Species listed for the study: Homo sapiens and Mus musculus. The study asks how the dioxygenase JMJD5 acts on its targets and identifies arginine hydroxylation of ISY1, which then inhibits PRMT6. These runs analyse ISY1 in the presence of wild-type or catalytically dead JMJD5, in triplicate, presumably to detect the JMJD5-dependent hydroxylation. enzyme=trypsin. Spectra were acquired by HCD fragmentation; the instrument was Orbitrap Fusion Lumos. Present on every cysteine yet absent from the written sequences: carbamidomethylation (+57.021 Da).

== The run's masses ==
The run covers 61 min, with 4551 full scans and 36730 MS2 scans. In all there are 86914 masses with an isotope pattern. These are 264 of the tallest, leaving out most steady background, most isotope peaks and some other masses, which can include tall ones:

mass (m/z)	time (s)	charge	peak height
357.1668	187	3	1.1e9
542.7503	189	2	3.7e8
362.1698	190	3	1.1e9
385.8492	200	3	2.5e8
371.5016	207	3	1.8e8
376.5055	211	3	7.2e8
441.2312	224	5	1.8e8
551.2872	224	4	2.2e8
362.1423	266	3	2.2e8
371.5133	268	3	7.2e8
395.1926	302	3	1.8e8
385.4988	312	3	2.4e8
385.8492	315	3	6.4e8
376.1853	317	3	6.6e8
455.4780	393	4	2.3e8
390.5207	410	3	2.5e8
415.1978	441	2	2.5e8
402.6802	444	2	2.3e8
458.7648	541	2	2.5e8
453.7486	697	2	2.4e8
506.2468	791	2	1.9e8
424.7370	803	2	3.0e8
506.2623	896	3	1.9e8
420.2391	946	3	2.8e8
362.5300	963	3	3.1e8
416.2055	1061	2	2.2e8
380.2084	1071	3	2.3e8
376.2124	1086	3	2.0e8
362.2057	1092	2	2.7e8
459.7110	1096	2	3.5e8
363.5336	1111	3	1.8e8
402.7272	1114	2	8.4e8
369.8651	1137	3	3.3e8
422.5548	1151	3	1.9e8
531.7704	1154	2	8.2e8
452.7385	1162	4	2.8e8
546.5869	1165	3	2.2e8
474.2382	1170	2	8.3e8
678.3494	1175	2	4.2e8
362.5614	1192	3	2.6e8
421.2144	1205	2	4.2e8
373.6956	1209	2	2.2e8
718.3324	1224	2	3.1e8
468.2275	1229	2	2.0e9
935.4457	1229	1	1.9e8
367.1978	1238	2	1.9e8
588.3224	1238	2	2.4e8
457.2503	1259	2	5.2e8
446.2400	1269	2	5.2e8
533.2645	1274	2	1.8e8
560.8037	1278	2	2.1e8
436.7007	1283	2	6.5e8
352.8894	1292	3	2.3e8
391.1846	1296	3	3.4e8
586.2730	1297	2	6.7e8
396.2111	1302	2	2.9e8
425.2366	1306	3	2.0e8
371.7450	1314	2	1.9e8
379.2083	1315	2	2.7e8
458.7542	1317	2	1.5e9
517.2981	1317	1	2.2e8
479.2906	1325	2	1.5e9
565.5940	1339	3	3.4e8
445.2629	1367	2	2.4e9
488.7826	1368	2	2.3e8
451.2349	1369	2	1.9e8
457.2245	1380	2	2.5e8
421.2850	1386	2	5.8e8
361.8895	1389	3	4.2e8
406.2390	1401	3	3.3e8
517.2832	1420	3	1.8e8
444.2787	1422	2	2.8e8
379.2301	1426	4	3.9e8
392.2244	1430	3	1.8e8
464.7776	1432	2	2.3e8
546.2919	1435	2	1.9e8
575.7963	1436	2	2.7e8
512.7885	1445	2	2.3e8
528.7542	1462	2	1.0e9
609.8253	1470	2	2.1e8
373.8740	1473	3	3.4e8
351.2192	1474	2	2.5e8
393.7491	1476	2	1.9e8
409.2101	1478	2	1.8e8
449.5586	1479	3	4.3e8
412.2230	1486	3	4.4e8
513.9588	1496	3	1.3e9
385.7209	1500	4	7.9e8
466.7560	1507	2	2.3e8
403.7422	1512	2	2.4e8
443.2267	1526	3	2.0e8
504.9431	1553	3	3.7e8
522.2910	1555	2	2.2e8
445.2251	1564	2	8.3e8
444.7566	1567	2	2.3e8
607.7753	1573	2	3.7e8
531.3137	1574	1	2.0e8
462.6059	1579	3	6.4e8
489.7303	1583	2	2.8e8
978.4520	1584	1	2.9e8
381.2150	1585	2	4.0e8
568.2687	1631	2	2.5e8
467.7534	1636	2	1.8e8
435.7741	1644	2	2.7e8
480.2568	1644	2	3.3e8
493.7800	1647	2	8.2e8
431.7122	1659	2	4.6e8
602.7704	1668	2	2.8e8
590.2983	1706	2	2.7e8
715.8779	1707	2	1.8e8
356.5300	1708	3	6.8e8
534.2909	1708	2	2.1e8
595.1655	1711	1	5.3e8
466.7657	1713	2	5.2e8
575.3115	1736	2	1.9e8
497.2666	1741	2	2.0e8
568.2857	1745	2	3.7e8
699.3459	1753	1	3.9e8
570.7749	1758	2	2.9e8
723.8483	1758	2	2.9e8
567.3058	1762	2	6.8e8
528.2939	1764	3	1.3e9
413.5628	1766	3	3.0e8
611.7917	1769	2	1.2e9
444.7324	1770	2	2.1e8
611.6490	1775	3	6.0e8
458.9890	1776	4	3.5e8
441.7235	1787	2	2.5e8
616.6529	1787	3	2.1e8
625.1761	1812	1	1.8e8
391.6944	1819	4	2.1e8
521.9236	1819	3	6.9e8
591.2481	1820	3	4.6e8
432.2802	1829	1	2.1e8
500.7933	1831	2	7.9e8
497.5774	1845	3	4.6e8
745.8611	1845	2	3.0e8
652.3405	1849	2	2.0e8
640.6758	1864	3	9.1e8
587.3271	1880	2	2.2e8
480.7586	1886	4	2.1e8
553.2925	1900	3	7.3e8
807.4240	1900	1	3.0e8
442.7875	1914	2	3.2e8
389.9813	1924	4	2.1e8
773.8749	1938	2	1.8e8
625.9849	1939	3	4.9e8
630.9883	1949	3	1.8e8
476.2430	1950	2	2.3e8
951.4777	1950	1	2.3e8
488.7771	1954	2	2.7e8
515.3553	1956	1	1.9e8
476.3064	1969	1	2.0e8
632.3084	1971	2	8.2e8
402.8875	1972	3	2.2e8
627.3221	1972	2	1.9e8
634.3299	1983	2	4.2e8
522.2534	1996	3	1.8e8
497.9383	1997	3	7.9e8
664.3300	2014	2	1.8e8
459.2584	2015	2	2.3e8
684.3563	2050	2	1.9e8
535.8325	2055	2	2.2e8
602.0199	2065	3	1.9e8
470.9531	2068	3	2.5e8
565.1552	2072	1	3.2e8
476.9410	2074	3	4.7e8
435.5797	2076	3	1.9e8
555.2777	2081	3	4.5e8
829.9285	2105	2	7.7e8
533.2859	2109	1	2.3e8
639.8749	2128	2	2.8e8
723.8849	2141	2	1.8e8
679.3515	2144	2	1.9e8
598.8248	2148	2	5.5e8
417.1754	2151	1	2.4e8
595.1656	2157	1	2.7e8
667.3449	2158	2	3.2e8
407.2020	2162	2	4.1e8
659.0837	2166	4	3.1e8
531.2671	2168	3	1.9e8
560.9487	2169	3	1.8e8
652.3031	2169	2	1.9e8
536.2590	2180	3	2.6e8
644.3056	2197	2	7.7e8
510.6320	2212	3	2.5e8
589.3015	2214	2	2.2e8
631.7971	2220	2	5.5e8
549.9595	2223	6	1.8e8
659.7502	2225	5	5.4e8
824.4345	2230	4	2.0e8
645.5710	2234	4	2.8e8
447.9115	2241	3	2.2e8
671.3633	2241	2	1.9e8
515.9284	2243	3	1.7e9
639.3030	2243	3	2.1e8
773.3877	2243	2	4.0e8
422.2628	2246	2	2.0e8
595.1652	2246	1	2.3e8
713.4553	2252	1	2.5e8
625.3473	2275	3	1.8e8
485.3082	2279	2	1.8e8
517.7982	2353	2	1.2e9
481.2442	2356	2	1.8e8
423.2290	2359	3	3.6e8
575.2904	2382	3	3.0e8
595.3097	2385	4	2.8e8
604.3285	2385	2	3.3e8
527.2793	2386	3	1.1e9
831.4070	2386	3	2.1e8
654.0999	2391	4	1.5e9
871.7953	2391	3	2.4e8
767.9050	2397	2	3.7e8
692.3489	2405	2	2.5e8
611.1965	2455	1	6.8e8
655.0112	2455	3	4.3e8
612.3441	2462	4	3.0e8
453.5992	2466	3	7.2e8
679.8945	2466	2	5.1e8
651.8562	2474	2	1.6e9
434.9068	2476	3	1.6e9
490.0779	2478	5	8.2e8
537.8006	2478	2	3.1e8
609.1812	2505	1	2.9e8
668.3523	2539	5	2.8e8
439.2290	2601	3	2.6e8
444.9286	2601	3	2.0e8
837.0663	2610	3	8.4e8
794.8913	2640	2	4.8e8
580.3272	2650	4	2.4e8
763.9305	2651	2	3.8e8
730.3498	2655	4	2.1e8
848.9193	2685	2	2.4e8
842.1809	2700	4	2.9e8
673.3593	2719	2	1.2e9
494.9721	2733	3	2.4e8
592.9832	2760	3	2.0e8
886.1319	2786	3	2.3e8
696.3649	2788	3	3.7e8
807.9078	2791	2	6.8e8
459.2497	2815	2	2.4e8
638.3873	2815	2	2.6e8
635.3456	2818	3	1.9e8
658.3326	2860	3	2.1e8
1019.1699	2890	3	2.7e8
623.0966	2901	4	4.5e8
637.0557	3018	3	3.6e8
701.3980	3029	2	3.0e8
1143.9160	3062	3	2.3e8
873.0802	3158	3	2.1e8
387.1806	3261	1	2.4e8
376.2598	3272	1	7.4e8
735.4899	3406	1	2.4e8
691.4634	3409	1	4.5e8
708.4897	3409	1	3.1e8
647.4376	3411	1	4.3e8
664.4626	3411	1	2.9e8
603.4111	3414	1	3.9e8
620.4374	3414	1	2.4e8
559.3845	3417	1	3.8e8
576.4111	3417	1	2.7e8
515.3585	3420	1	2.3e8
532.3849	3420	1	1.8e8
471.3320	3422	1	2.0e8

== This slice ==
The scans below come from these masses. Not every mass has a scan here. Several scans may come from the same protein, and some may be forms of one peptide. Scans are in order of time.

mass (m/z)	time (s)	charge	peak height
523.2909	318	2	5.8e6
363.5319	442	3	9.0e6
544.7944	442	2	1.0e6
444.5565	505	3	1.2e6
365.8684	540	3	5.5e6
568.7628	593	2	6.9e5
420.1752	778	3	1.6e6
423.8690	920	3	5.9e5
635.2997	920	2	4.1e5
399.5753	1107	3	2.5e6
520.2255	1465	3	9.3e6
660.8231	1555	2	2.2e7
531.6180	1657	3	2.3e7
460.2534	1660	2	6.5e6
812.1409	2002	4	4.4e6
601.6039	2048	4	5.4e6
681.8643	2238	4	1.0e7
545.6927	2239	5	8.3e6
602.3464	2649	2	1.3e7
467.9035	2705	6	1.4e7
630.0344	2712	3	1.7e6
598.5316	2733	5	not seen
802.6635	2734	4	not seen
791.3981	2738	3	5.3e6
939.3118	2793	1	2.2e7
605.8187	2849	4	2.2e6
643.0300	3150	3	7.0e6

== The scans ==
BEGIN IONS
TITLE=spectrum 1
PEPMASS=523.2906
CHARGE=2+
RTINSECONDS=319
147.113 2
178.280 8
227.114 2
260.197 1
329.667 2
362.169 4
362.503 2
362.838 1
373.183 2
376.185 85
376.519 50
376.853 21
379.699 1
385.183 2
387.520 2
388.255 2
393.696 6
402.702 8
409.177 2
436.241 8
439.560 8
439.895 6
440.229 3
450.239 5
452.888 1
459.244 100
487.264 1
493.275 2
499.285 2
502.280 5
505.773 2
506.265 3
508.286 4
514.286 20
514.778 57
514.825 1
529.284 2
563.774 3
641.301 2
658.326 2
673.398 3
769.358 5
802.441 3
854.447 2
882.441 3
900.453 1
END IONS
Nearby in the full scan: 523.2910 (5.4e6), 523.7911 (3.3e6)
Top candidate: SREREQIK - 0.99
From: Keratin, type II cytoskeletal 1 (KRT1, P04264) (or a close relative), a common contaminant
Ion assignments:
| m/z | ion |
|---|---|
| 147.113 | y1 |
| 227.114 | b2-NH3 |
| 260.197 | y2 |
| 329.667 | b5²⁺ |
| 373.183 | b3 |
| 385.183 | b6-NH3²⁺ |
| 388.255 | y3 |
| 393.696 | b6²⁺ |
| 450.239 | b7²⁺ |
| 499.285 | y4-H2O |
| 514.286 | prec-H2O²⁺ |
| 514.778 | prec-NH3²⁺ |
| 529.284 | b4 |
| 641.301 | b5-NH3 |
| 658.326 | b5 |
| 673.398 | y5 |
| 769.358 | b6-NH3 |
| 802.441 | y6 |
| 882.441 | b7-NH3 |

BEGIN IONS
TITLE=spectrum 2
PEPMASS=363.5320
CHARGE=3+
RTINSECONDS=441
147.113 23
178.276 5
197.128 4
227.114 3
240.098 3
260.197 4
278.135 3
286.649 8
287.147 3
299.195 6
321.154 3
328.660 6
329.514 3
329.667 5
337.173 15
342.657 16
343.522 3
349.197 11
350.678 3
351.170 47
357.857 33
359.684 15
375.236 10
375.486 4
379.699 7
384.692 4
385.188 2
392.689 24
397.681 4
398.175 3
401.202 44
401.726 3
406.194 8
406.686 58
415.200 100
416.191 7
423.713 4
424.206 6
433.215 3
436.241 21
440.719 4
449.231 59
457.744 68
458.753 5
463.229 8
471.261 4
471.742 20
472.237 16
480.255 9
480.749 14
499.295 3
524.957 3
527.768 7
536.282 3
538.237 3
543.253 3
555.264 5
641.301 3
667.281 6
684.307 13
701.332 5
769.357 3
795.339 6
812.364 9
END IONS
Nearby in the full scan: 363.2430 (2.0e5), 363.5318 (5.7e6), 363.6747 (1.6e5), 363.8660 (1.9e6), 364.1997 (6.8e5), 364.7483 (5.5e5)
Compared with scan 1, this peptide measures about 43.01 Da heavier. Shared peaks include scan 1's y1 and y2. Shifted by that mass, divided by the ion's charge: that scan's b3 to 416.191, b5 to 701.332, b5²⁺ to 351.170, b6²⁺ to 415.200, b7²⁺ to 471.742.
Top candidate: [Carbamyl]-SREREQIK - 0.85
From: Keratin, type II cytoskeletal 1 (KRT1, P04264) (or a close relative), a common contaminant
Ion assignments:
| m/z | ion |
|---|---|
| 147.113 | y1 |
| 260.197 | y2 |
| 278.135 | b4-NH3²⁺ |
| 286.649 | b4²⁺ |
| 287.147 | b2 |
| 342.657 | b5-NH3²⁺ |
| 351.170 | b5²⁺ |
| 357.857 | prec-NH3³⁺ |
| 398.175 | b3-H2O |
| 401.726 | y6²⁺ |
| 406.194 | b6-H2O²⁺ |
| 406.686 | b6-NH3²⁺ |
| 415.200 | b6²⁺ |
| 416.191 | b3 |
| 463.229 | b7-NH3²⁺ |
| 471.261 | y7-NH3²⁺ |
| 471.742 | b7²⁺ |
| 543.253 | int. EREQ |
| 555.264 | b4-NH3 |
| 684.307 | b5-NH3 |
| 701.332 | b5 |
| 812.364 | b6-NH3 |

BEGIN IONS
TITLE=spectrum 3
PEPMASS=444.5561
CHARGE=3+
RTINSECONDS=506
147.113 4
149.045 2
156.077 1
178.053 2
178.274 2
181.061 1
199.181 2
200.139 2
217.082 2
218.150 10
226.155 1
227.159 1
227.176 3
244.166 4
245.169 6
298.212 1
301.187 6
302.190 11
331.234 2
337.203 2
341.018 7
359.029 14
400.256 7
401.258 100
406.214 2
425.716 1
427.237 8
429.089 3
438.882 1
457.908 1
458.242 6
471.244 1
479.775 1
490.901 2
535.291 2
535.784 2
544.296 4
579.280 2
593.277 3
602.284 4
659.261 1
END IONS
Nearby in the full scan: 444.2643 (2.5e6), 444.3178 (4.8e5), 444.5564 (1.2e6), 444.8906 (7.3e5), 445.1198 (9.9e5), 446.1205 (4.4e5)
Top candidate: DEEREQRLEK - 0.90
From: Pre-mRNA-splicing factor CWC25 homolog (CWC25, Q9NXE8)
Ion assignments:
| m/z | ion |
|---|---|
| 147.113 | y1 |
| 217.082 | a2 |
| 337.203 | y5²⁺ |
| 406.214 | y9³⁺ |
| 438.882 | prec-NH3³⁺ |
| 479.775 | y7²⁺ |
| 535.291 | y8-H2O²⁺ |
| 535.784 | y8-NH3²⁺ |
| 544.296 | y8²⁺ |
| 593.277 | b9²⁺ |
| 659.261 | b5 |

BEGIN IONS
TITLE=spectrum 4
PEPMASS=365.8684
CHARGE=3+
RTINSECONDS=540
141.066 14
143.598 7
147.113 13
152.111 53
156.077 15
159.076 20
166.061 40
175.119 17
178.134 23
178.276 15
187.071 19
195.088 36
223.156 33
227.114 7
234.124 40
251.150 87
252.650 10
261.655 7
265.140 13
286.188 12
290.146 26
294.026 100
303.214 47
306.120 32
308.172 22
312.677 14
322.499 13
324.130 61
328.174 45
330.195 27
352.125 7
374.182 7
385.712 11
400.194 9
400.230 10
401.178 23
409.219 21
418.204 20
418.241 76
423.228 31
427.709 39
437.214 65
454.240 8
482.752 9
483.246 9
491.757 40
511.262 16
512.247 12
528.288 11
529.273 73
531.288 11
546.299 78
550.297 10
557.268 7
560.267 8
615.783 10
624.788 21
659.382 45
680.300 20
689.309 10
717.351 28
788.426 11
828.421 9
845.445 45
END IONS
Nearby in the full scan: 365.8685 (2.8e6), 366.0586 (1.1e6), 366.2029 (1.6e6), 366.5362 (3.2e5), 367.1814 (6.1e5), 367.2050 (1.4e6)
Top candidate: LHGELQDRK - 0.99
From: Nucleolar RNA helicase 2 (DDX21, Q9NR30)
Ion assignments:
| m/z | ion |
|---|---|
| 143.598 | y2-NH3²⁺ |
| 147.113 | y1 |
| 152.111 | y2²⁺ |
| 159.076 | int. GE-CO |
| 187.071 | int. GE |
| 195.088 | int. HG |
| 223.156 | a2 |
| 251.150 | b2 |
| 265.140 | y4-NH3²⁺ |
| 286.188 | y2-NH3 |
| 303.214 | y2 |
| 306.120 | int. HGE-H2O |
| 308.172 | b3 |
| 324.130 | int. HGE |
| 328.174 | y8³⁺ |
| 330.195 | y5²⁺ |
| 385.712 | y6-H2O²⁺ |
| 400.194 | int. QDR |
| 400.230 | y3-H2O |
| 409.219 | a4 |
| 418.241 | y3 |
| 423.228 | y7²⁺ |
| 437.214 | b4 |
| 482.752 | y8-H2O²⁺ |
| 483.246 | y8-NH3²⁺ |
| 491.757 | y8²⁺ |
| 528.288 | y4-H2O |
| 529.273 | y4-NH3 |
| 546.299 | y4 |
| 550.297 | b5 |
| 659.382 | y5 |
| 788.426 | y6 |
| 828.421 | y7-NH3 |
| 845.445 | y7 |

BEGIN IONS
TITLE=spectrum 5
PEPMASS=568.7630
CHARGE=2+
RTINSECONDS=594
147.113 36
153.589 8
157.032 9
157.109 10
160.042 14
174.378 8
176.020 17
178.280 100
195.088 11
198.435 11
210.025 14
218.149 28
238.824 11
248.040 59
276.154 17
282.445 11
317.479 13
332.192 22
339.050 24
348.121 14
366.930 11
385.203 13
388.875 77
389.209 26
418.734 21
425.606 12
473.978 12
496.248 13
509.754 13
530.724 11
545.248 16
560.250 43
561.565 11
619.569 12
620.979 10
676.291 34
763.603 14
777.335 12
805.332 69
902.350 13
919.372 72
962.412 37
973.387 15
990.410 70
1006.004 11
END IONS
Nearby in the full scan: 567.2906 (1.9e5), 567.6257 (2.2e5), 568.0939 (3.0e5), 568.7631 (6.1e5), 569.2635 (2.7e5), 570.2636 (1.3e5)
Top candidate: RQEMMENAK - 0.99
From: Pre-mRNA-splicing factor CWC25 homolog (CWC25, Q9NXE8)
Ion assignments:
| m/z | ion |
|---|---|
| 147.113 | y1 |
| 218.149 | y2 |
| 332.192 | y3 |
| 545.248 | b4 |
| 560.250 | prec-NH3²⁺ |
| 676.291 | b5 |
| 777.335 | a6 |
| 805.332 | b6 |
| 902.350 | b7-NH3 |
| 919.372 | b7 |
| 962.412 | y8-H2O |
| 973.387 | b8-NH3 |
| 990.410 | b8 |

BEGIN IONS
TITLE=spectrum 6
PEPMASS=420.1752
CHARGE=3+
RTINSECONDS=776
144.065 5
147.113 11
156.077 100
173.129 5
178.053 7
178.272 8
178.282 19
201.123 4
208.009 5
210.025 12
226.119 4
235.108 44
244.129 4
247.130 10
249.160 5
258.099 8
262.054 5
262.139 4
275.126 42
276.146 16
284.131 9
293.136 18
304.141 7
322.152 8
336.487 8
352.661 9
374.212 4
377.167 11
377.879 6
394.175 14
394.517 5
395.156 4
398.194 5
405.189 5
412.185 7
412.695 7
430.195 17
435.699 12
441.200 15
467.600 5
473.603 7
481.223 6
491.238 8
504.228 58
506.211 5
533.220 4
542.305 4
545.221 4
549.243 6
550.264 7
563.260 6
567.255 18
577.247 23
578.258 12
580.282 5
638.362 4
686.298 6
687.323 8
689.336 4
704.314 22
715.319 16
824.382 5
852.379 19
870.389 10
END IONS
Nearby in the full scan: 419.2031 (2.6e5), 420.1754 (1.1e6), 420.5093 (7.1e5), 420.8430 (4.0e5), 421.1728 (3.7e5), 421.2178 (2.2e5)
Top candidate: no reliable match

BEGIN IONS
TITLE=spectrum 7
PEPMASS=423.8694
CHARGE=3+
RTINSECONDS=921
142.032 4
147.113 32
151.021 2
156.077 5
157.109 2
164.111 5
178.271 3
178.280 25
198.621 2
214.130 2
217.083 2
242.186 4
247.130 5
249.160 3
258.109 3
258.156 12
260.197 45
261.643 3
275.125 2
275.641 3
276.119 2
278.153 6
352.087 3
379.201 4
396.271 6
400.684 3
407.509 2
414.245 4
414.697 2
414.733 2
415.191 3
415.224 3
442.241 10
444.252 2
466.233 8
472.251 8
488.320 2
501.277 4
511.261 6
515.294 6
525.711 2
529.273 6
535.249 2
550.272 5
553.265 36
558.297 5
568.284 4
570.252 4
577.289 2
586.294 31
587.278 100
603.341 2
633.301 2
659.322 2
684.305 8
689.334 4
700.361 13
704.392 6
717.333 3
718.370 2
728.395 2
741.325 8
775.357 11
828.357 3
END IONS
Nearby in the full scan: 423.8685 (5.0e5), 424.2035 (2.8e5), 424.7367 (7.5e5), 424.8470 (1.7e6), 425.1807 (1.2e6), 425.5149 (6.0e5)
Top candidate: RTPSSGMSSTMK - 0.99
From: E3 ubiquitin-protein ligase UBR4 (UBR4, Q5T4S7)
Ion assignments:
| m/z | ion |
|---|---|
| 147.113 | y1 |
| 258.109 | int. SST-H2O |
| 258.156 | b2 |
| 276.119 | int. SST |
| 278.153 | y2 |
| 379.201 | y3 |
| 414.245 | a4 |
| 442.241 | b4 |
| 466.233 | y4 |
| 501.277 | a5 |
| 511.261 | b5-H2O |
| 529.273 | b5 |
| 535.249 | y5-H2O |
| 553.265 | y5 |
| 558.297 | a6 |
| 568.284 | b6-H2O |
| 586.294 | b6 |
| 684.305 | y6 |
| 717.333 | b7 |
| 741.325 | y7 |
| 828.357 | y8 |

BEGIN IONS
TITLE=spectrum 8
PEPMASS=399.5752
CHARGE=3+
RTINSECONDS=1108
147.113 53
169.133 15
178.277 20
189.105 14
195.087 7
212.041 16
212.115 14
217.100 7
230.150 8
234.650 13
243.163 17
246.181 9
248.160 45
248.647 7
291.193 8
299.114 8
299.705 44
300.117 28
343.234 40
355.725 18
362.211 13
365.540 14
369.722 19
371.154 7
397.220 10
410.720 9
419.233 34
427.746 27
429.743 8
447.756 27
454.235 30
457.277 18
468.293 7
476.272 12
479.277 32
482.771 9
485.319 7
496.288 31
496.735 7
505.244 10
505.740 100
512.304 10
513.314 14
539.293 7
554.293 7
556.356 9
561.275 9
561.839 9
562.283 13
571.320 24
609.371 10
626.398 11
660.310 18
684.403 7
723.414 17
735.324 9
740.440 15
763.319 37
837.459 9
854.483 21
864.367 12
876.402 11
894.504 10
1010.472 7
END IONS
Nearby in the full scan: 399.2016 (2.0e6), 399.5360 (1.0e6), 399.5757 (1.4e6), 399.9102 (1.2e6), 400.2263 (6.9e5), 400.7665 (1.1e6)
Top candidate: KREVLNNPVK - 0.99
From: Pre-mRNA-splicing factor CWC25 homolog (CWC25, Q9NXE8)
Ion assignments:
| m/z | ion |
|---|---|
| 147.113 | y1 |
| 246.181 | y2 |
| 248.647 | b4-NH3²⁺ |
| 343.234 | y3 |
| 362.211 | b6-NH3²⁺ |
| 397.220 | b3-NH3 |
| 419.233 | b7-NH3²⁺ |
| 427.746 | b7²⁺ |
| 447.756 | y8-H2O²⁺ |
| 457.277 | y4 |
| 476.272 | b8²⁺ |
| 485.319 | a4 |
| 496.288 | b4-NH3 |
| 513.314 | b4 |
| 554.293 | y5-NH3 |
| 571.320 | y5 |
| 609.371 | b5-NH3 |
| 626.398 | b5 |
| 684.403 | y6 |
| 723.414 | b6-NH3 |
| 740.440 | b6 |
| 837.459 | b7-NH3 |
| 854.483 | b7 |
| 894.504 | y8-H2O |

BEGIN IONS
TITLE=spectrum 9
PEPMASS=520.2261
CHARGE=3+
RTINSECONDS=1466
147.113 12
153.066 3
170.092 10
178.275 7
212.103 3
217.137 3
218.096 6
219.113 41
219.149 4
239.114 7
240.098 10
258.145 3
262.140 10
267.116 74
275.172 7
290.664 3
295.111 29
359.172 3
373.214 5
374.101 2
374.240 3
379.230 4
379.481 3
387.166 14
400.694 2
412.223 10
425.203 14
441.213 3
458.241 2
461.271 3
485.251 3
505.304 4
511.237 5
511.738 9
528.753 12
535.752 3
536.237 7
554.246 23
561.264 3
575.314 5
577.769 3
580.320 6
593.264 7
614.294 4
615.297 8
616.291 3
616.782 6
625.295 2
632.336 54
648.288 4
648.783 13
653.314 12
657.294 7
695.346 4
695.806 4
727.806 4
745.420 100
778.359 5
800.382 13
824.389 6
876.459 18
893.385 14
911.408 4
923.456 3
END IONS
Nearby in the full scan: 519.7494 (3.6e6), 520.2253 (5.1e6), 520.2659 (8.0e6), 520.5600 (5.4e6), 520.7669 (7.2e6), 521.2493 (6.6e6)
Top candidate: NMQDM[Oxidation]VEDYRNK - 0.90
From: Keratin, type II cytoskeletal 1 (KRT1, P04264) (or a close relative), a common contaminant
Ion assignments:
| m/z | ion |
|---|---|
| 147.113 | y1 |
| 218.096 | a2 |
| 290.664 | y4²⁺ |
| 535.752 | y8²⁺ |
| 561.264 | y9-CH4SO²⁺ |
| 580.320 | y4 |
| 593.264 | y9²⁺ |
| 625.295 | y10-CH4SO²⁺ |
| 648.288 | y10-H2O²⁺ |
| 648.783 | y10-NH3²⁺ |
| 657.294 | y10²⁺ |
| 695.346 | y5 |
| 824.389 | y6 |
| 923.456 | y7 |
Looks chimeric with: YMIGNSVQK, charge 2, m/z 520.27; its peaks: y2 275.172, b2 295.111, y3 374.240, y4 461.271, y5 575.314, y6 632.336, y7 745.420, y8 876.459

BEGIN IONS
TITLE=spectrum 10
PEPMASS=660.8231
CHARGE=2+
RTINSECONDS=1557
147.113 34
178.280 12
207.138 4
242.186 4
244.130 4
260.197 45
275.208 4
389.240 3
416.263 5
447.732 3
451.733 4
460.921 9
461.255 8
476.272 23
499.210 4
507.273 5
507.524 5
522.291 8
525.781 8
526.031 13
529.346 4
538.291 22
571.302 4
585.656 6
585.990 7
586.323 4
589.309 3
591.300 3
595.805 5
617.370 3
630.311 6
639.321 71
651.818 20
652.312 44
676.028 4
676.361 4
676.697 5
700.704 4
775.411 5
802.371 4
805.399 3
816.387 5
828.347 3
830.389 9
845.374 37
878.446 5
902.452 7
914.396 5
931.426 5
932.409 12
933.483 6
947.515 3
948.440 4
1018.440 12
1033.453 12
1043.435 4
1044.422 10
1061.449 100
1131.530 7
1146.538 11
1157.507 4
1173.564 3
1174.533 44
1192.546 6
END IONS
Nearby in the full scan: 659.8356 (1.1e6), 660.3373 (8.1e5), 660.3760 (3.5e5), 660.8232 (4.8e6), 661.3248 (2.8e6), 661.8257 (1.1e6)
Top candidate: [Carbamyl]-SDQSRLDSELK - 0.90
From: Keratin, type II cytoskeletal 1 (KRT1, P04264) (or a close relative), a common contaminant
Ion assignments:
| m/z | ion |
|---|---|
| 147.113 | y1 |
| 242.186 | y2-H2O |
| 260.197 | y2 |
| 389.240 | y3 |
| 476.272 | y4 |
| 538.291 | y9²⁺ |
| 591.300 | y5 |
| 595.805 | y10²⁺ |
| 651.818 | prec-H2O²⁺ |
| 652.312 | prec-NH3²⁺ |
| 828.347 | b7-NH3 |
| 845.374 | b7 |
| 914.396 | b8-H2O |
| 932.409 | b8 |
| 947.515 | y8 |
| 1033.453 | a9 |
| 1043.435 | b9-H2O |
| 1044.422 | b9-NH3 |
| 1061.449 | b9 |
| 1146.538 | a10 |
| 1157.507 | b10-NH3 |
| 1174.533 | b10 |

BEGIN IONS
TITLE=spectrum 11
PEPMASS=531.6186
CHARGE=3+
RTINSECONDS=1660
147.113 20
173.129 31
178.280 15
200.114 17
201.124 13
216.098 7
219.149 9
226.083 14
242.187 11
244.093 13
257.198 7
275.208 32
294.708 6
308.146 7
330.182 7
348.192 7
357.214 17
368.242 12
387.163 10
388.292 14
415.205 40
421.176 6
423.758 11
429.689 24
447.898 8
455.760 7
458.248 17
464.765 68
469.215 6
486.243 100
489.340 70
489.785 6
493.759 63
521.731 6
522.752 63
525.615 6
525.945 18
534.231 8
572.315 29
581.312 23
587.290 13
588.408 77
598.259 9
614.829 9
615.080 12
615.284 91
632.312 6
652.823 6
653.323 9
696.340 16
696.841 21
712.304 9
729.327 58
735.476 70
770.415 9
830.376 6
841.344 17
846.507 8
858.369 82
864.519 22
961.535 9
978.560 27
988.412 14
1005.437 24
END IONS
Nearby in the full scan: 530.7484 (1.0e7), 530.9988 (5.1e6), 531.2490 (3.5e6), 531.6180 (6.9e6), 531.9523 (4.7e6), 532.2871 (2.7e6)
Top candidate: [Carbamyl]-RTNAENEFVTIKK - 0.85
From: Keratin, type II cytoskeletal 1 (KRT1, P04264) (or a close relative), a common contaminant
Ion assignments:
| m/z | ion |
|---|---|
| 147.113 | y1 |
| 173.129 | int. VT-CO |
| 200.114 | b1 |
| 201.124 | int. VT |
| 216.098 | int. TN |
| 226.083 | int. EN-H2O |
| 242.187 | int. IK |
| 244.093 | int. EN |
| 257.198 | y2-H2O |
| 275.208 | y2 |
| 294.708 | y5²⁺ |
| 308.146 | b5²⁺ |
| 330.182 | int. FVT-H2O |
| 348.192 | int. FVT |
| 368.242 | y6²⁺ |
| 388.292 | y3 |
| 415.205 | b3 |
| 421.176 | b7-NH3²⁺ |
| 423.758 | y7-H2O²⁺ |
| 429.689 | b7²⁺ |
| 458.248 | a4 |
| 469.215 | b4-NH3 |
| 486.243 | b4 |
| 489.340 | y4 |
| 489.785 | y8²⁺ |
| 525.615 | prec-H2O³⁺ |
| 525.945 | prec-NH3³⁺ |
| 581.312 | y10-NH3²⁺ |
| 587.290 | a5 |
| 588.408 | y5 |
| 598.259 | b5-NH3 |
| 615.284 | b5 |
| 712.304 | b6-NH3 |
| 729.327 | b6 |
| 735.476 | y6 |
| 830.376 | a7 |
| 841.344 | b7-NH3 |
| 846.507 | y7-H2O |
| 858.369 | b7 |
| 864.519 | y7 |
| 961.535 | y8-NH3 |
| 978.560 | y8 |
| 988.412 | b8-NH3 |
| 1005.437 | b8 |

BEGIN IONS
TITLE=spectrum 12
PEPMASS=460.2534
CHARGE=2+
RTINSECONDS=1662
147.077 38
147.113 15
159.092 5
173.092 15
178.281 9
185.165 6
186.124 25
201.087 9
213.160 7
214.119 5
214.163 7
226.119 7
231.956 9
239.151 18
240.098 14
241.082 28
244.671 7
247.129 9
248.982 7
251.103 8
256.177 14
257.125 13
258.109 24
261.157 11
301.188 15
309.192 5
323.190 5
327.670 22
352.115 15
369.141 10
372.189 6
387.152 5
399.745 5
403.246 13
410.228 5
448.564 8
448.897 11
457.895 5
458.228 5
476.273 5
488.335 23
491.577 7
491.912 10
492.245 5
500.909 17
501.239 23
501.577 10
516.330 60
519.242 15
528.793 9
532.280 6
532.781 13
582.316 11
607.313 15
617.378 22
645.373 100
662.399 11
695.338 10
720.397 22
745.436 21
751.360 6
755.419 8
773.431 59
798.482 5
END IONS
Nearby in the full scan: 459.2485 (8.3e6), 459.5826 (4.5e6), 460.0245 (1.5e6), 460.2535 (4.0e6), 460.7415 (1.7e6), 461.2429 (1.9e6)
Top candidate: VRFLEQQ - 0.95
From: Keratin, type II cytoskeletal 1 (KRT1, P04264) (or a close relative), a common contaminant
Ion assignments:
| m/z | ion |
|---|---|
| 147.077 | y1 |
| 239.151 | b2-NH3 |
| 256.177 | b2 |
| 257.125 | y2-H2O |
| 258.109 | y2-NH3 |
| 323.190 | b5²⁺ |
| 387.152 | y3-NH3 |
| 403.246 | b3 |
| 488.335 | a4 |
| 516.330 | b4 |
| 617.378 | a5 |
| 645.373 | b5 |
| 745.436 | a6 |
| 755.419 | b6-H2O |
| 773.431 | b6 |

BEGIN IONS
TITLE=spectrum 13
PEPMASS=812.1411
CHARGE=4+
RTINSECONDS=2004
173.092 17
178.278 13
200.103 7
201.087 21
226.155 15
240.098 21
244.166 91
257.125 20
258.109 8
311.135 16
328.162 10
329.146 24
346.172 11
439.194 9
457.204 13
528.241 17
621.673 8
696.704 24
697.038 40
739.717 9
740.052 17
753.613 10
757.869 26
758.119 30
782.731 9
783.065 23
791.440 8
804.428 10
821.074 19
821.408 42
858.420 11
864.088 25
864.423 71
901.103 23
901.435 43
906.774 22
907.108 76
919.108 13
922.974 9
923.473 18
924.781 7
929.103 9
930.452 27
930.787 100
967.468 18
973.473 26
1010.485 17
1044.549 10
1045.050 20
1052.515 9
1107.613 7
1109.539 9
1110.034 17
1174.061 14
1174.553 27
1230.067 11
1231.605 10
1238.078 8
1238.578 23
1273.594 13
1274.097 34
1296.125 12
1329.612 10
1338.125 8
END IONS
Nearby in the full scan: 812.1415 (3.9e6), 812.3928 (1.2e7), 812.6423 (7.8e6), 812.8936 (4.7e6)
Top candidate: AEQQAQEDEEPEWRGGAVQPPRDGVLEPK - 0.90
From: RalA-binding protein 1 (RALBP1, Q15311)
Ion assignments:
| m/z | ion |
|---|---|
| 173.092 | a2 |
| 201.087 | b2 |
| 226.155 | y2-H2O |
| 244.166 | y2 |
| 311.135 | b3-H2O |
| 328.162 | int. QQA |
| 329.146 | b3 |
| 439.194 | b4-H2O |
| 457.204 | b4 |
| 528.241 | b5 |
| 696.704 | y19³⁺ |
| 697.038 | y19³⁺ iso1 |
| 739.717 | y20³⁺ |
| 740.052 | y20³⁺ iso1 |
| 782.731 | y21³⁺ |
| 783.065 | y21³⁺ iso1 |
| 821.074 | y22³⁺ |
| 821.408 | y22³⁺ iso1 |
| 864.088 | y23³⁺ |
| 864.423 | y23³⁺ iso1 |
| 906.774 | y24³⁺ |
| 930.452 | y25³⁺ |
| 1044.549 | y19²⁺ |
| 1045.050 | y19²⁺ iso1 |
| 1107.613 | y10 |

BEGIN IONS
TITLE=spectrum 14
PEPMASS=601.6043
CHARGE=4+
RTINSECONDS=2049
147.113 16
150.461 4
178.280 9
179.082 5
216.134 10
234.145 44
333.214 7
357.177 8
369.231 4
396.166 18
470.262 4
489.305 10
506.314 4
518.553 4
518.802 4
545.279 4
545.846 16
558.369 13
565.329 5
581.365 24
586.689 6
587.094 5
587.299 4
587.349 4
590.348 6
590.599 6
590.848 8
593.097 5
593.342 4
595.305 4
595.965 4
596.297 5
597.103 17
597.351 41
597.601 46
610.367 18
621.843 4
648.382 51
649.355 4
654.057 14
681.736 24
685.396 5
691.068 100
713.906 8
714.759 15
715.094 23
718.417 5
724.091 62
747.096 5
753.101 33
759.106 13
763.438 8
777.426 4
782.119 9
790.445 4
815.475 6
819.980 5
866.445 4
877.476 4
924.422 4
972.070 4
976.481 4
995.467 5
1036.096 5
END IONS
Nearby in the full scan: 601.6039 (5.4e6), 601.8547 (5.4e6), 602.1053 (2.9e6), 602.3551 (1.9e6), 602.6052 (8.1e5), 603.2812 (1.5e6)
Top candidate: RGRAPQVLVLAPTRELANQVSK - 0.99
From: Nucleolar RNA helicase 2 (DDX21, Q9NR30)
Ion assignments:
| m/z | ion |
|---|---|
| 147.113 | y1 |
| 216.134 | y2-H2O |
| 234.145 | y2 |
| 333.214 | y3 |
| 489.305 | b9²⁺ |
| 545.846 | b10²⁺ |
| 581.365 | b11²⁺ |
| 586.689 | b16³⁺ |
| 597.103 | prec-H2O⁴⁺ |
| 597.351 | prec-NH3⁴⁺ |
| 597.601 | prec-NH3⁴⁺ iso1 |
| 610.367 | b17³⁺ |
| 621.843 | y11²⁺ |
| 648.382 | b18³⁺ |
| 649.355 | b6-NH3 |
| 691.068 | b19³⁺ |
| 713.906 | y13²⁺ |
| 724.091 | b20³⁺ |
| 753.101 | b21³⁺ |
| 763.438 | y14²⁺ |
| 819.980 | y15²⁺ |
| 972.070 | b18²⁺ |
| 1036.096 | b19²⁺ |

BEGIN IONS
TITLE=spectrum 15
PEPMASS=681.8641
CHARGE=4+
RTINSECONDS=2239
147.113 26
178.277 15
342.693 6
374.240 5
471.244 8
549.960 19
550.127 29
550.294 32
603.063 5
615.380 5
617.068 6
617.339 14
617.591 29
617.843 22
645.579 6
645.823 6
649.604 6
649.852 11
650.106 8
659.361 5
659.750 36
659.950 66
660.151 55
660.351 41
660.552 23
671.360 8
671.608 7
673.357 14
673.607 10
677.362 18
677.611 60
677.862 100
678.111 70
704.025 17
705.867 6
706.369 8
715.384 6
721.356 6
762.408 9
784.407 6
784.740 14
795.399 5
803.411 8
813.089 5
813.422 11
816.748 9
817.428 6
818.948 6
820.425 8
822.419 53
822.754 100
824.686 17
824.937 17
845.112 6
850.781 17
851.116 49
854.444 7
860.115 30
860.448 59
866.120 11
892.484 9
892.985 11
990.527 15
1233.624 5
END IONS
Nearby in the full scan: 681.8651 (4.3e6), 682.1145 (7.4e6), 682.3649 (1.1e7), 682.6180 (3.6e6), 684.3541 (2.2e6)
Top candidate: EEIRRQEFLLNCLHRDLQGGIK - 0.90
From: RalA-binding protein 1 (RALBP1, Q15311)
Ion assignments:
| m/z | ion |
|---|---|
| 147.113 | y1 |
| 342.693 | b5²⁺ |
| 374.240 | y4 |
| 471.244 | b7²⁺ |
| 615.380 | y6 |
| 617.339 | y20⁴⁺ |
| 617.591 | y20⁴⁺ iso1 |
| 617.843 | y20⁴⁺ iso2 |
| 649.604 | y21⁴⁺ |
| 649.852 | y21⁴⁺ iso1 |
| 650.106 | y21⁴⁺ iso2 |
| 677.362 | prec-H2O⁴⁺ |
| 677.611 | prec-NH3⁴⁺ |
| 677.862 | prec-NH3⁴⁺ iso1 |
| 678.111 | prec-NH3⁴⁺ iso2 |
| 704.025 | b16³⁺ |
| 705.867 | y12²⁺ |
| 706.369 | b11-NH3²⁺ |
| 762.408 | y13²⁺ |
| 784.407 | b18³⁺ |
| 784.740 | b18³⁺ iso1 |
| 803.411 | b19³⁺ |
| 818.948 | y14²⁺ |
| 822.419 | b20³⁺ |
| 822.754 | b20³⁺ iso1 |
| 860.115 | b21³⁺ |
| 860.448 | b21³⁺ iso1 |
| 892.484 | y15²⁺ |
| 892.985 | y15²⁺ iso1 |

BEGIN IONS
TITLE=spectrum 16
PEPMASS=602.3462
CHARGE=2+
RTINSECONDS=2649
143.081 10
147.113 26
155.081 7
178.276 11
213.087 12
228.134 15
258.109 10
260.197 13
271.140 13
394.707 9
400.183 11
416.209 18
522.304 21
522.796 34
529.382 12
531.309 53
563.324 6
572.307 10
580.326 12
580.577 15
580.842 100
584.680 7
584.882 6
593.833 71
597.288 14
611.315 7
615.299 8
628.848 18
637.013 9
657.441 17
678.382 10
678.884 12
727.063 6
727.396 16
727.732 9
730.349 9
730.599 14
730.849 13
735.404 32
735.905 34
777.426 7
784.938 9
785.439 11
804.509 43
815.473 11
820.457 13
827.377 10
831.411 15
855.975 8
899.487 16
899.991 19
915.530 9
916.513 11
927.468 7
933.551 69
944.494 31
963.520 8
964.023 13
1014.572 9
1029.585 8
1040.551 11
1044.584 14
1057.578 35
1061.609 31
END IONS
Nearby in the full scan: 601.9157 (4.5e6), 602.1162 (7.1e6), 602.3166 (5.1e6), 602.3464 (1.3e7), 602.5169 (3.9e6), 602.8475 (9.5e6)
Top candidate: [Carbamyl]-VQEFQRLLK - 0.85
From: RalA-binding protein 1 (RALBP1, Q15311)
Ion assignments:
| m/z | ion |
|---|---|
| 143.081 | b1 |
| 147.113 | y1 |
| 258.109 | int. QE |
| 260.197 | y2 |
| 271.140 | b2 |
| 400.183 | b3 |
| 416.209 | b6²⁺ |
| 522.304 | y8-H2O²⁺ |
| 522.796 | y8-NH3²⁺ |
| 529.382 | y4 |
| 531.309 | y8²⁺ |
| 593.833 | prec-NH3²⁺ |
| 657.441 | y5 |
| 804.509 | y6 |
| 831.411 | b6 |
| 927.468 | b7-NH3 |
| 933.551 | y7 |
| 944.494 | b7 |
| 1029.585 | a8 |
| 1040.551 | b8-NH3 |
| 1044.584 | y8-NH3 |
| 1057.578 | b8 |
| 1061.609 | y8 |

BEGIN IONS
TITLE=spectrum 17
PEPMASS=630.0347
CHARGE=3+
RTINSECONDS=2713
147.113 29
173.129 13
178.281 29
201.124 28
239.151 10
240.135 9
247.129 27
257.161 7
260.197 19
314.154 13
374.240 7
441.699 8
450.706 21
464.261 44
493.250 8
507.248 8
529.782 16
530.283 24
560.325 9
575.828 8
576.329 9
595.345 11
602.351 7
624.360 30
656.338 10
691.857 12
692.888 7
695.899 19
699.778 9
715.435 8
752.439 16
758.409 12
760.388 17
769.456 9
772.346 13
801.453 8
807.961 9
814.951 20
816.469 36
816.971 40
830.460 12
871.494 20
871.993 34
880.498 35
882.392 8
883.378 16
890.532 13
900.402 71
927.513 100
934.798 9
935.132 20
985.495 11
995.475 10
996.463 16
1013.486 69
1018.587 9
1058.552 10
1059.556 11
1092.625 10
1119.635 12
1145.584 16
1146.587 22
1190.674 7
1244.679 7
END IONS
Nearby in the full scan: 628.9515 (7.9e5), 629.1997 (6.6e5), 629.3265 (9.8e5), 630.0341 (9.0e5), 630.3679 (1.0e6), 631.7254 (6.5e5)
Top candidate: KQQISLATQMVRMILK - 0.99
From: T-complex protein 1 subunit epsilon (CCT5, P48643)
Ion assignments:
| m/z | ion |
|---|---|
| 147.113 | y1 |
| 239.151 | b2-H2O |
| 240.135 | b2-NH3 |
| 257.161 | b2 |
| 260.197 | y2 |
| 560.325 | y9²⁺ |
| 624.360 | prec-NH3³⁺ |
| 692.888 | b12²⁺ |
| 695.899 | y12²⁺ |
| 752.439 | y13²⁺ |
| 758.409 | b13²⁺ |
| 769.456 | b7 |
| 807.961 | y14-NH3²⁺ |
| 814.951 | b14²⁺ |
| 816.469 | y14²⁺ |
| 816.971 | y14²⁺ iso1 |
| 871.494 | b15²⁺ |
| 871.993 | y15-NH3²⁺ |
| 880.498 | y15²⁺ |
| 890.532 | y7 |
| 1018.587 | y8 |
| 1119.635 | y9 |
| 1190.674 | y10 |

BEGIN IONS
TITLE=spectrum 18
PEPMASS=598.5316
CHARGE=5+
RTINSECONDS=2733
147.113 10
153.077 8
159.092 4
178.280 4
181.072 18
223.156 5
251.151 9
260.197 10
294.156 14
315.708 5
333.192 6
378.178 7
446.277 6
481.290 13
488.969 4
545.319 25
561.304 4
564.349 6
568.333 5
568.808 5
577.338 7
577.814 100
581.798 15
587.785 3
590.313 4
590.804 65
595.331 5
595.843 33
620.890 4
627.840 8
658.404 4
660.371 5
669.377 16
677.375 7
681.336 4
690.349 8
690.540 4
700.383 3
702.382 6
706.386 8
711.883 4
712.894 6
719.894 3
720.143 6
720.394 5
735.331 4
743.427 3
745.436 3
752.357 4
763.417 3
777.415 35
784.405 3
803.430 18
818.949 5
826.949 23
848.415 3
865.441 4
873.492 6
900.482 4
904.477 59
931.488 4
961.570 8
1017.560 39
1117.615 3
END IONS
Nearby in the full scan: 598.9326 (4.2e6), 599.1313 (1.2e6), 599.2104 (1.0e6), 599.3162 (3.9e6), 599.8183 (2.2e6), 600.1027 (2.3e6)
Top candidate: IQRFLSQPFQVAEVFTGHM[Oxidation]GKLVPLK selected as M+2 - 0.35; or IQRFLSQPFQ[Deamidated]VAEVFTGHM[Oxidation]GKLVPLK selected as M+1 - 0.15
From: ATP synthase F(1) complex subunit beta, mitochondrial (ATP5F1B, P06576), if the peptide is right
Ion assignments (first sequence):
| m/z | ion |
|---|---|
| 147.113 | y1 |
| 260.197 | y2 |
| 545.319 | b4 |
| 658.404 | b5 |
| 745.436 | b6 |
| 873.492 | b7 |
| 1117.615 | b9 |

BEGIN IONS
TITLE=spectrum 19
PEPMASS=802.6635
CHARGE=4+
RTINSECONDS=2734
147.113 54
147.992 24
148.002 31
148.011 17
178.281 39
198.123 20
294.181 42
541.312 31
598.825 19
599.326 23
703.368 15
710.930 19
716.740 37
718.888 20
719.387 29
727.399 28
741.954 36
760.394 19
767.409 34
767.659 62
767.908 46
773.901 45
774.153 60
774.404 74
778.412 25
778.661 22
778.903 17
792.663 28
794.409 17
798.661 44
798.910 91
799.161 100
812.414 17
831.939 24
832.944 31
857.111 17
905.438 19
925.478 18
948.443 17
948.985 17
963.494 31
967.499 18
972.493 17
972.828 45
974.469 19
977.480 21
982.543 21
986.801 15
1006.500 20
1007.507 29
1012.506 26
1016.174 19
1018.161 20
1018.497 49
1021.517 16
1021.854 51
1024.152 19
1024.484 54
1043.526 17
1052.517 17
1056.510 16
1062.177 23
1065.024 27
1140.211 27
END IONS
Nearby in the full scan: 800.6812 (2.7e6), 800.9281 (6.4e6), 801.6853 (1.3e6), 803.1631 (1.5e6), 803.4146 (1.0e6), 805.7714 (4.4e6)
Top candidate: unassigned

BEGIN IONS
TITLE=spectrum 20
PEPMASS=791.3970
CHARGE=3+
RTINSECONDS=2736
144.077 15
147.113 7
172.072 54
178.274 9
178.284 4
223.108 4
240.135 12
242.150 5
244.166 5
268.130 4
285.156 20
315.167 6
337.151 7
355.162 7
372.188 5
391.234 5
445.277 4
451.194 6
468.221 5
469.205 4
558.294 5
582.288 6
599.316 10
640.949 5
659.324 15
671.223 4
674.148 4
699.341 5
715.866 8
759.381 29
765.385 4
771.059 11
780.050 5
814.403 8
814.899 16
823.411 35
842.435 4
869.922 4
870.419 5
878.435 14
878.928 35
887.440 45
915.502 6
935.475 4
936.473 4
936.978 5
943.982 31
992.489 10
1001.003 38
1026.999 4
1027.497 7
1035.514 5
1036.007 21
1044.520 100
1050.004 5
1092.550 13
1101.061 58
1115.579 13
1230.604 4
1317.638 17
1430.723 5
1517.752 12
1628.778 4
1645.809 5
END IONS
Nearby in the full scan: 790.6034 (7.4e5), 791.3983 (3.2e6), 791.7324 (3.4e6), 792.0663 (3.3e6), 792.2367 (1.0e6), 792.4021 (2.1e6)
Top candidate: [Carbamyl]-QISNLQQSISDAEQRGENALK - 0.80
From: Keratin, type II cytoskeletal 1 (KRT1, P04264) (or a close relative), a common contaminant, if the peptide is right
Ion assignments:
| m/z | ion |
|---|---|
| 144.077 | a1 |
| 147.113 | y1 |
| 172.072 | b1 |
| 242.150 | int. LQ |
| 268.130 | b2-NH3 |
| 285.156 | b2 |
| 315.167 | int. ISN |
| 355.162 | b3-NH3 |
| 372.188 | b3 |
| 445.277 | y4 |
| 468.221 | b4-H2O |
| 469.205 | b4-NH3 |
| 558.294 | y10²⁺ |
| 582.288 | b5-NH3 |
| 599.316 | b5 |
| 659.324 | y12²⁺ |
| 715.866 | y13²⁺ |
| 759.381 | y14²⁺ |
| 814.403 | y15-H2O²⁺ |
| 814.899 | y15-NH3²⁺ |
| 823.411 | y15²⁺ |
| 878.435 | y16-H2O²⁺ |
| 878.928 | y16-NH3²⁺ |
| 887.440 | y16²⁺ |
| 915.502 | y8 |
| 935.475 | y17-NH3²⁺ |
| 943.982 | y17²⁺ |
| 992.489 | y18-NH3²⁺ |
| 1001.003 | y18²⁺ |
| 1035.514 | y19-H2O²⁺ |
| 1036.007 | y19-NH3²⁺ |
| 1044.520 | y19²⁺ |
| 1092.550 | y20-NH3²⁺ |
| 1101.061 | y20²⁺ |
| 1115.579 | y10 |
| 1230.604 | y11 |
| 1317.638 | y12 |
| 1430.723 | y13 |
| 1517.752 | y14 |
| 1628.778 | y15-NH3 |
| 1645.809 | y15 |

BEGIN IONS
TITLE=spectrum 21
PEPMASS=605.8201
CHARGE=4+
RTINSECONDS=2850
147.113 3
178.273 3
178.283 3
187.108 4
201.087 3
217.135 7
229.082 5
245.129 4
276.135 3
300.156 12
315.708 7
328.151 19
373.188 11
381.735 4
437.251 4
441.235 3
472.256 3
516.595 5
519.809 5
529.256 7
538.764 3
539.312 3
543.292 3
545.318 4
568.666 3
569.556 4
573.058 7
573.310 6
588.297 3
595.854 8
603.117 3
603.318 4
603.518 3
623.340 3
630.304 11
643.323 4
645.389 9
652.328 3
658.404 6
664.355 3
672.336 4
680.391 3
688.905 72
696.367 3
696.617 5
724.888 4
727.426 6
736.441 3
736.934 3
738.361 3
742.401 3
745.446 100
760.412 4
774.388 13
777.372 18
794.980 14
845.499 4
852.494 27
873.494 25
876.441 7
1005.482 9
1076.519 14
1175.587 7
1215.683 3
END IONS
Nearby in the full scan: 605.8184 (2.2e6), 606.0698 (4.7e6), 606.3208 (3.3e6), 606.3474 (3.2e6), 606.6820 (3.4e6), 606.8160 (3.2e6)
Top candidate: IQRFLSQPFQVAEVFTGHMGK - 0.99
From: ATP synthase F(1) complex subunit beta, mitochondrial (ATP5F1B, P06576)
Ion assignments:
| m/z | ion |
|---|---|
| 147.113 | y1 |
| 187.108 | y2-NH3 |
| 201.087 | int. AE |
| 217.135 | int. PF-CO |
| 245.129 | int. PF |
| 276.135 | int. FQ |
| 300.156 | int. VAE |
| 373.188 | int. QPF |
| 437.251 | b7²⁺ |
| 472.256 | int. PFQV |
| 516.595 | y14³⁺ |
| 529.256 | y5 |
| 538.764 | y10²⁺ |
| 543.292 | int. PFQVA |
| 545.318 | b4 |
| 588.297 | y11²⁺ |
| 623.340 | b10²⁺ |
| 630.304 | y6 |
| 643.323 | y12-H2O²⁺ |
| 652.328 | y12²⁺ |
| 658.404 | b5 |
| 672.336 | int. PFQVAE |
| 727.426 | b6-H2O |
| 774.388 | y14²⁺ |
| 777.372 | y7 |
| 845.499 | a7 |
| 873.494 | b7 |
| 876.441 | y8 |
| 1005.482 | y9 |
| 1076.519 | y10 |
| 1175.587 | y11 |

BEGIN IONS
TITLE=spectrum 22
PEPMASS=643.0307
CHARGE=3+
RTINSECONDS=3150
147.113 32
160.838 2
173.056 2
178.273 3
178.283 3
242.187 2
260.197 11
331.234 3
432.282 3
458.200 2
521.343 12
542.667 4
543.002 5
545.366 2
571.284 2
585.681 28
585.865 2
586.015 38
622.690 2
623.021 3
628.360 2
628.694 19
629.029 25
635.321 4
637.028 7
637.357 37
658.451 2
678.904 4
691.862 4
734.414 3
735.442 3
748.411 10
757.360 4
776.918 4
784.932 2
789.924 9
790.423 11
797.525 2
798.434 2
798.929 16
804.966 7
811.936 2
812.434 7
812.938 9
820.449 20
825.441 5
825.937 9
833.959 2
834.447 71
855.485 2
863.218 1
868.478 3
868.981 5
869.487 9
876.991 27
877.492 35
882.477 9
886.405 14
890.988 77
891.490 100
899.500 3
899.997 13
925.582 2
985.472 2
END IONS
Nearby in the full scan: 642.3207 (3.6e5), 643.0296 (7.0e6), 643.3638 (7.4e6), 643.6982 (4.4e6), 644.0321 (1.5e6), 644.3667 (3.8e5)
Top candidate: [Carbamyl]-EERLWEVQRILTALK - 0.65
From: RalA-binding protein 1 (RALBP1, Q15311), if the peptide is right
Ion assignments:
| m/z | ion |
|---|---|
| 147.113 | y1 |
| 173.056 | b1 |
| 242.187 | y2-H2O |
| 260.197 | y2 |
| 331.234 | y3 |
| 432.282 | y4 |
| 458.200 | b3 |
| 521.343 | y9²⁺ |
| 542.667 | y13³⁺ |
| 543.002 | y13³⁺ iso1 |
| 545.366 | y5 |
| 571.284 | b4 |
| 585.681 | y14³⁺ |
| 585.865 | y10²⁺ |
| 586.015 | y14³⁺ iso1 |
| 635.321 | b9²⁺ |
| 637.028 | prec-H2O³⁺ |
| 637.357 | prec-NH3³⁺ |
| 658.451 | y6 |
| 678.904 | y11²⁺ |
| 691.862 | b10²⁺ |
| 735.442 | y12²⁺ |
| 748.411 | b11²⁺ |
| 757.360 | b5 |
| 789.924 | b12-H2O²⁺ |
| 790.423 | b12-NH3²⁺ |
| 797.525 | y7-NH3 |
| 798.929 | b12²⁺ |
| 825.441 | b13-H2O²⁺ |
| 825.937 | b13-NH3²⁺ |
| 834.447 | b13²⁺ |
| 882.477 | b14-NH3²⁺ |
| 886.405 | b6 |
| 890.988 | b14²⁺ |
| 891.490 | b14²⁺ iso1 |
| 925.582 | y8-NH3 |
| 985.472 | b7 |

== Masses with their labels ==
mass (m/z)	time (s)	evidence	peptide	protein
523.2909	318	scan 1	SREREQIK	KRT1 (or a close relative), a contaminant
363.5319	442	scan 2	[Carbamyl]-SREREQIK	KRT1 (or a close relative), a contaminant
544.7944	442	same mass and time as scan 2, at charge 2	[Carbamyl]-SREREQIK	KRT1 (or a close relative), a contaminant
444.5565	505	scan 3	DEEREQRLEK	CWC25
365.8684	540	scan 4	LHGELQDRK	DDX21
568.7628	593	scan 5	RQEMMENAK	CWC25
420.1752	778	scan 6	unknown	-
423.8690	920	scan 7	RTPSSGMSSTMK	UBR4
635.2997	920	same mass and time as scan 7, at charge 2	RTPSSGMSSTMK	UBR4
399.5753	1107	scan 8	KREVLNNPVK	CWC25
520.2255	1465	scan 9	NMQDM[Oxidation]VEDYRNK	KRT1 (or a close relative), a contaminant
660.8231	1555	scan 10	[Carbamyl]-SDQSRLDSELK	KRT1 (or a close relative), a contaminant
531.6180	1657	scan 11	[Carbamyl]-RTNAENEFVTIKK	KRT1 (or a close relative), a contaminant
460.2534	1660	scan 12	VRFLEQQ	KRT1 (or a close relative), a contaminant
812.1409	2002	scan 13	AEQQAQEDEEPEWRGGAVQPPRDGVLEPK	RALBP1
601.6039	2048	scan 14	RGRAPQVLVLAPTRELANQVSK	DDX21
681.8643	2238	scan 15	EEIRRQEFLLNCLHRDLQGGIK	RALBP1
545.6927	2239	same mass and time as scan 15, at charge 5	EEIRRQEFLLNCLHRDLQGGIK	RALBP1
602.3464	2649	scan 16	[Carbamyl]-VQEFQRLLK	RALBP1
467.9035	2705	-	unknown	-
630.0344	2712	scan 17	KQQISLATQMVRMILK	CCT5
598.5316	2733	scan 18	IQRFLSQPFQVAEVFTGHM[Oxidation]GKLVPLK selected as M+2 (only a guess)	ATP5F1B, if the peptide is right
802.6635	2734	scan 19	unknown	-
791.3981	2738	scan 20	[Carbamyl]-QISNLQQSISDAEQRGENALK (uncertain)	KRT1 (or a close relative), a contaminant, if the peptide is right
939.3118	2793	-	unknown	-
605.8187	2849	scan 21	IQRFLSQPFQVAEVFTGHMGK	ATP5F1B
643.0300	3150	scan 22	[Carbamyl]-EERLWEVQRILTALK (uncertain)	RALBP1, if the peptide is right

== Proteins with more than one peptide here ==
- Scans 1, 2, 9, 10, 11 and 12: 5 peptides of Keratin, type II cytoskeletal 1 (KRT1, P04264), a common contaminant. These scans cover residues 178-185, 198-204, 247-269 and 277-289 of its 644 residues. 1 of the peptides could also come from a close relative. Scan 20 may belong here too.
- Scans 3, 5 and 8: 3 peptides of Pre-mRNA-splicing factor CWC25 homolog (CWC25, Q9NXE8). These scans cover residues 150-159, 345-353 and 369-378 of its 425 residues.
- Scans 4 and 14: 2 peptides of Nucleolar RNA helicase 2 (DDX21, Q9NR30). These scans cover residues 248-278 of its 783 residues.
- Scans 13, 15 and 16: 3 peptides of RalA-binding protein 1 (RALBP1, Q15311). These scans cover residues 300-308, 400-421 and 601-629 of its 655 residues. Scan 22 may belong here too.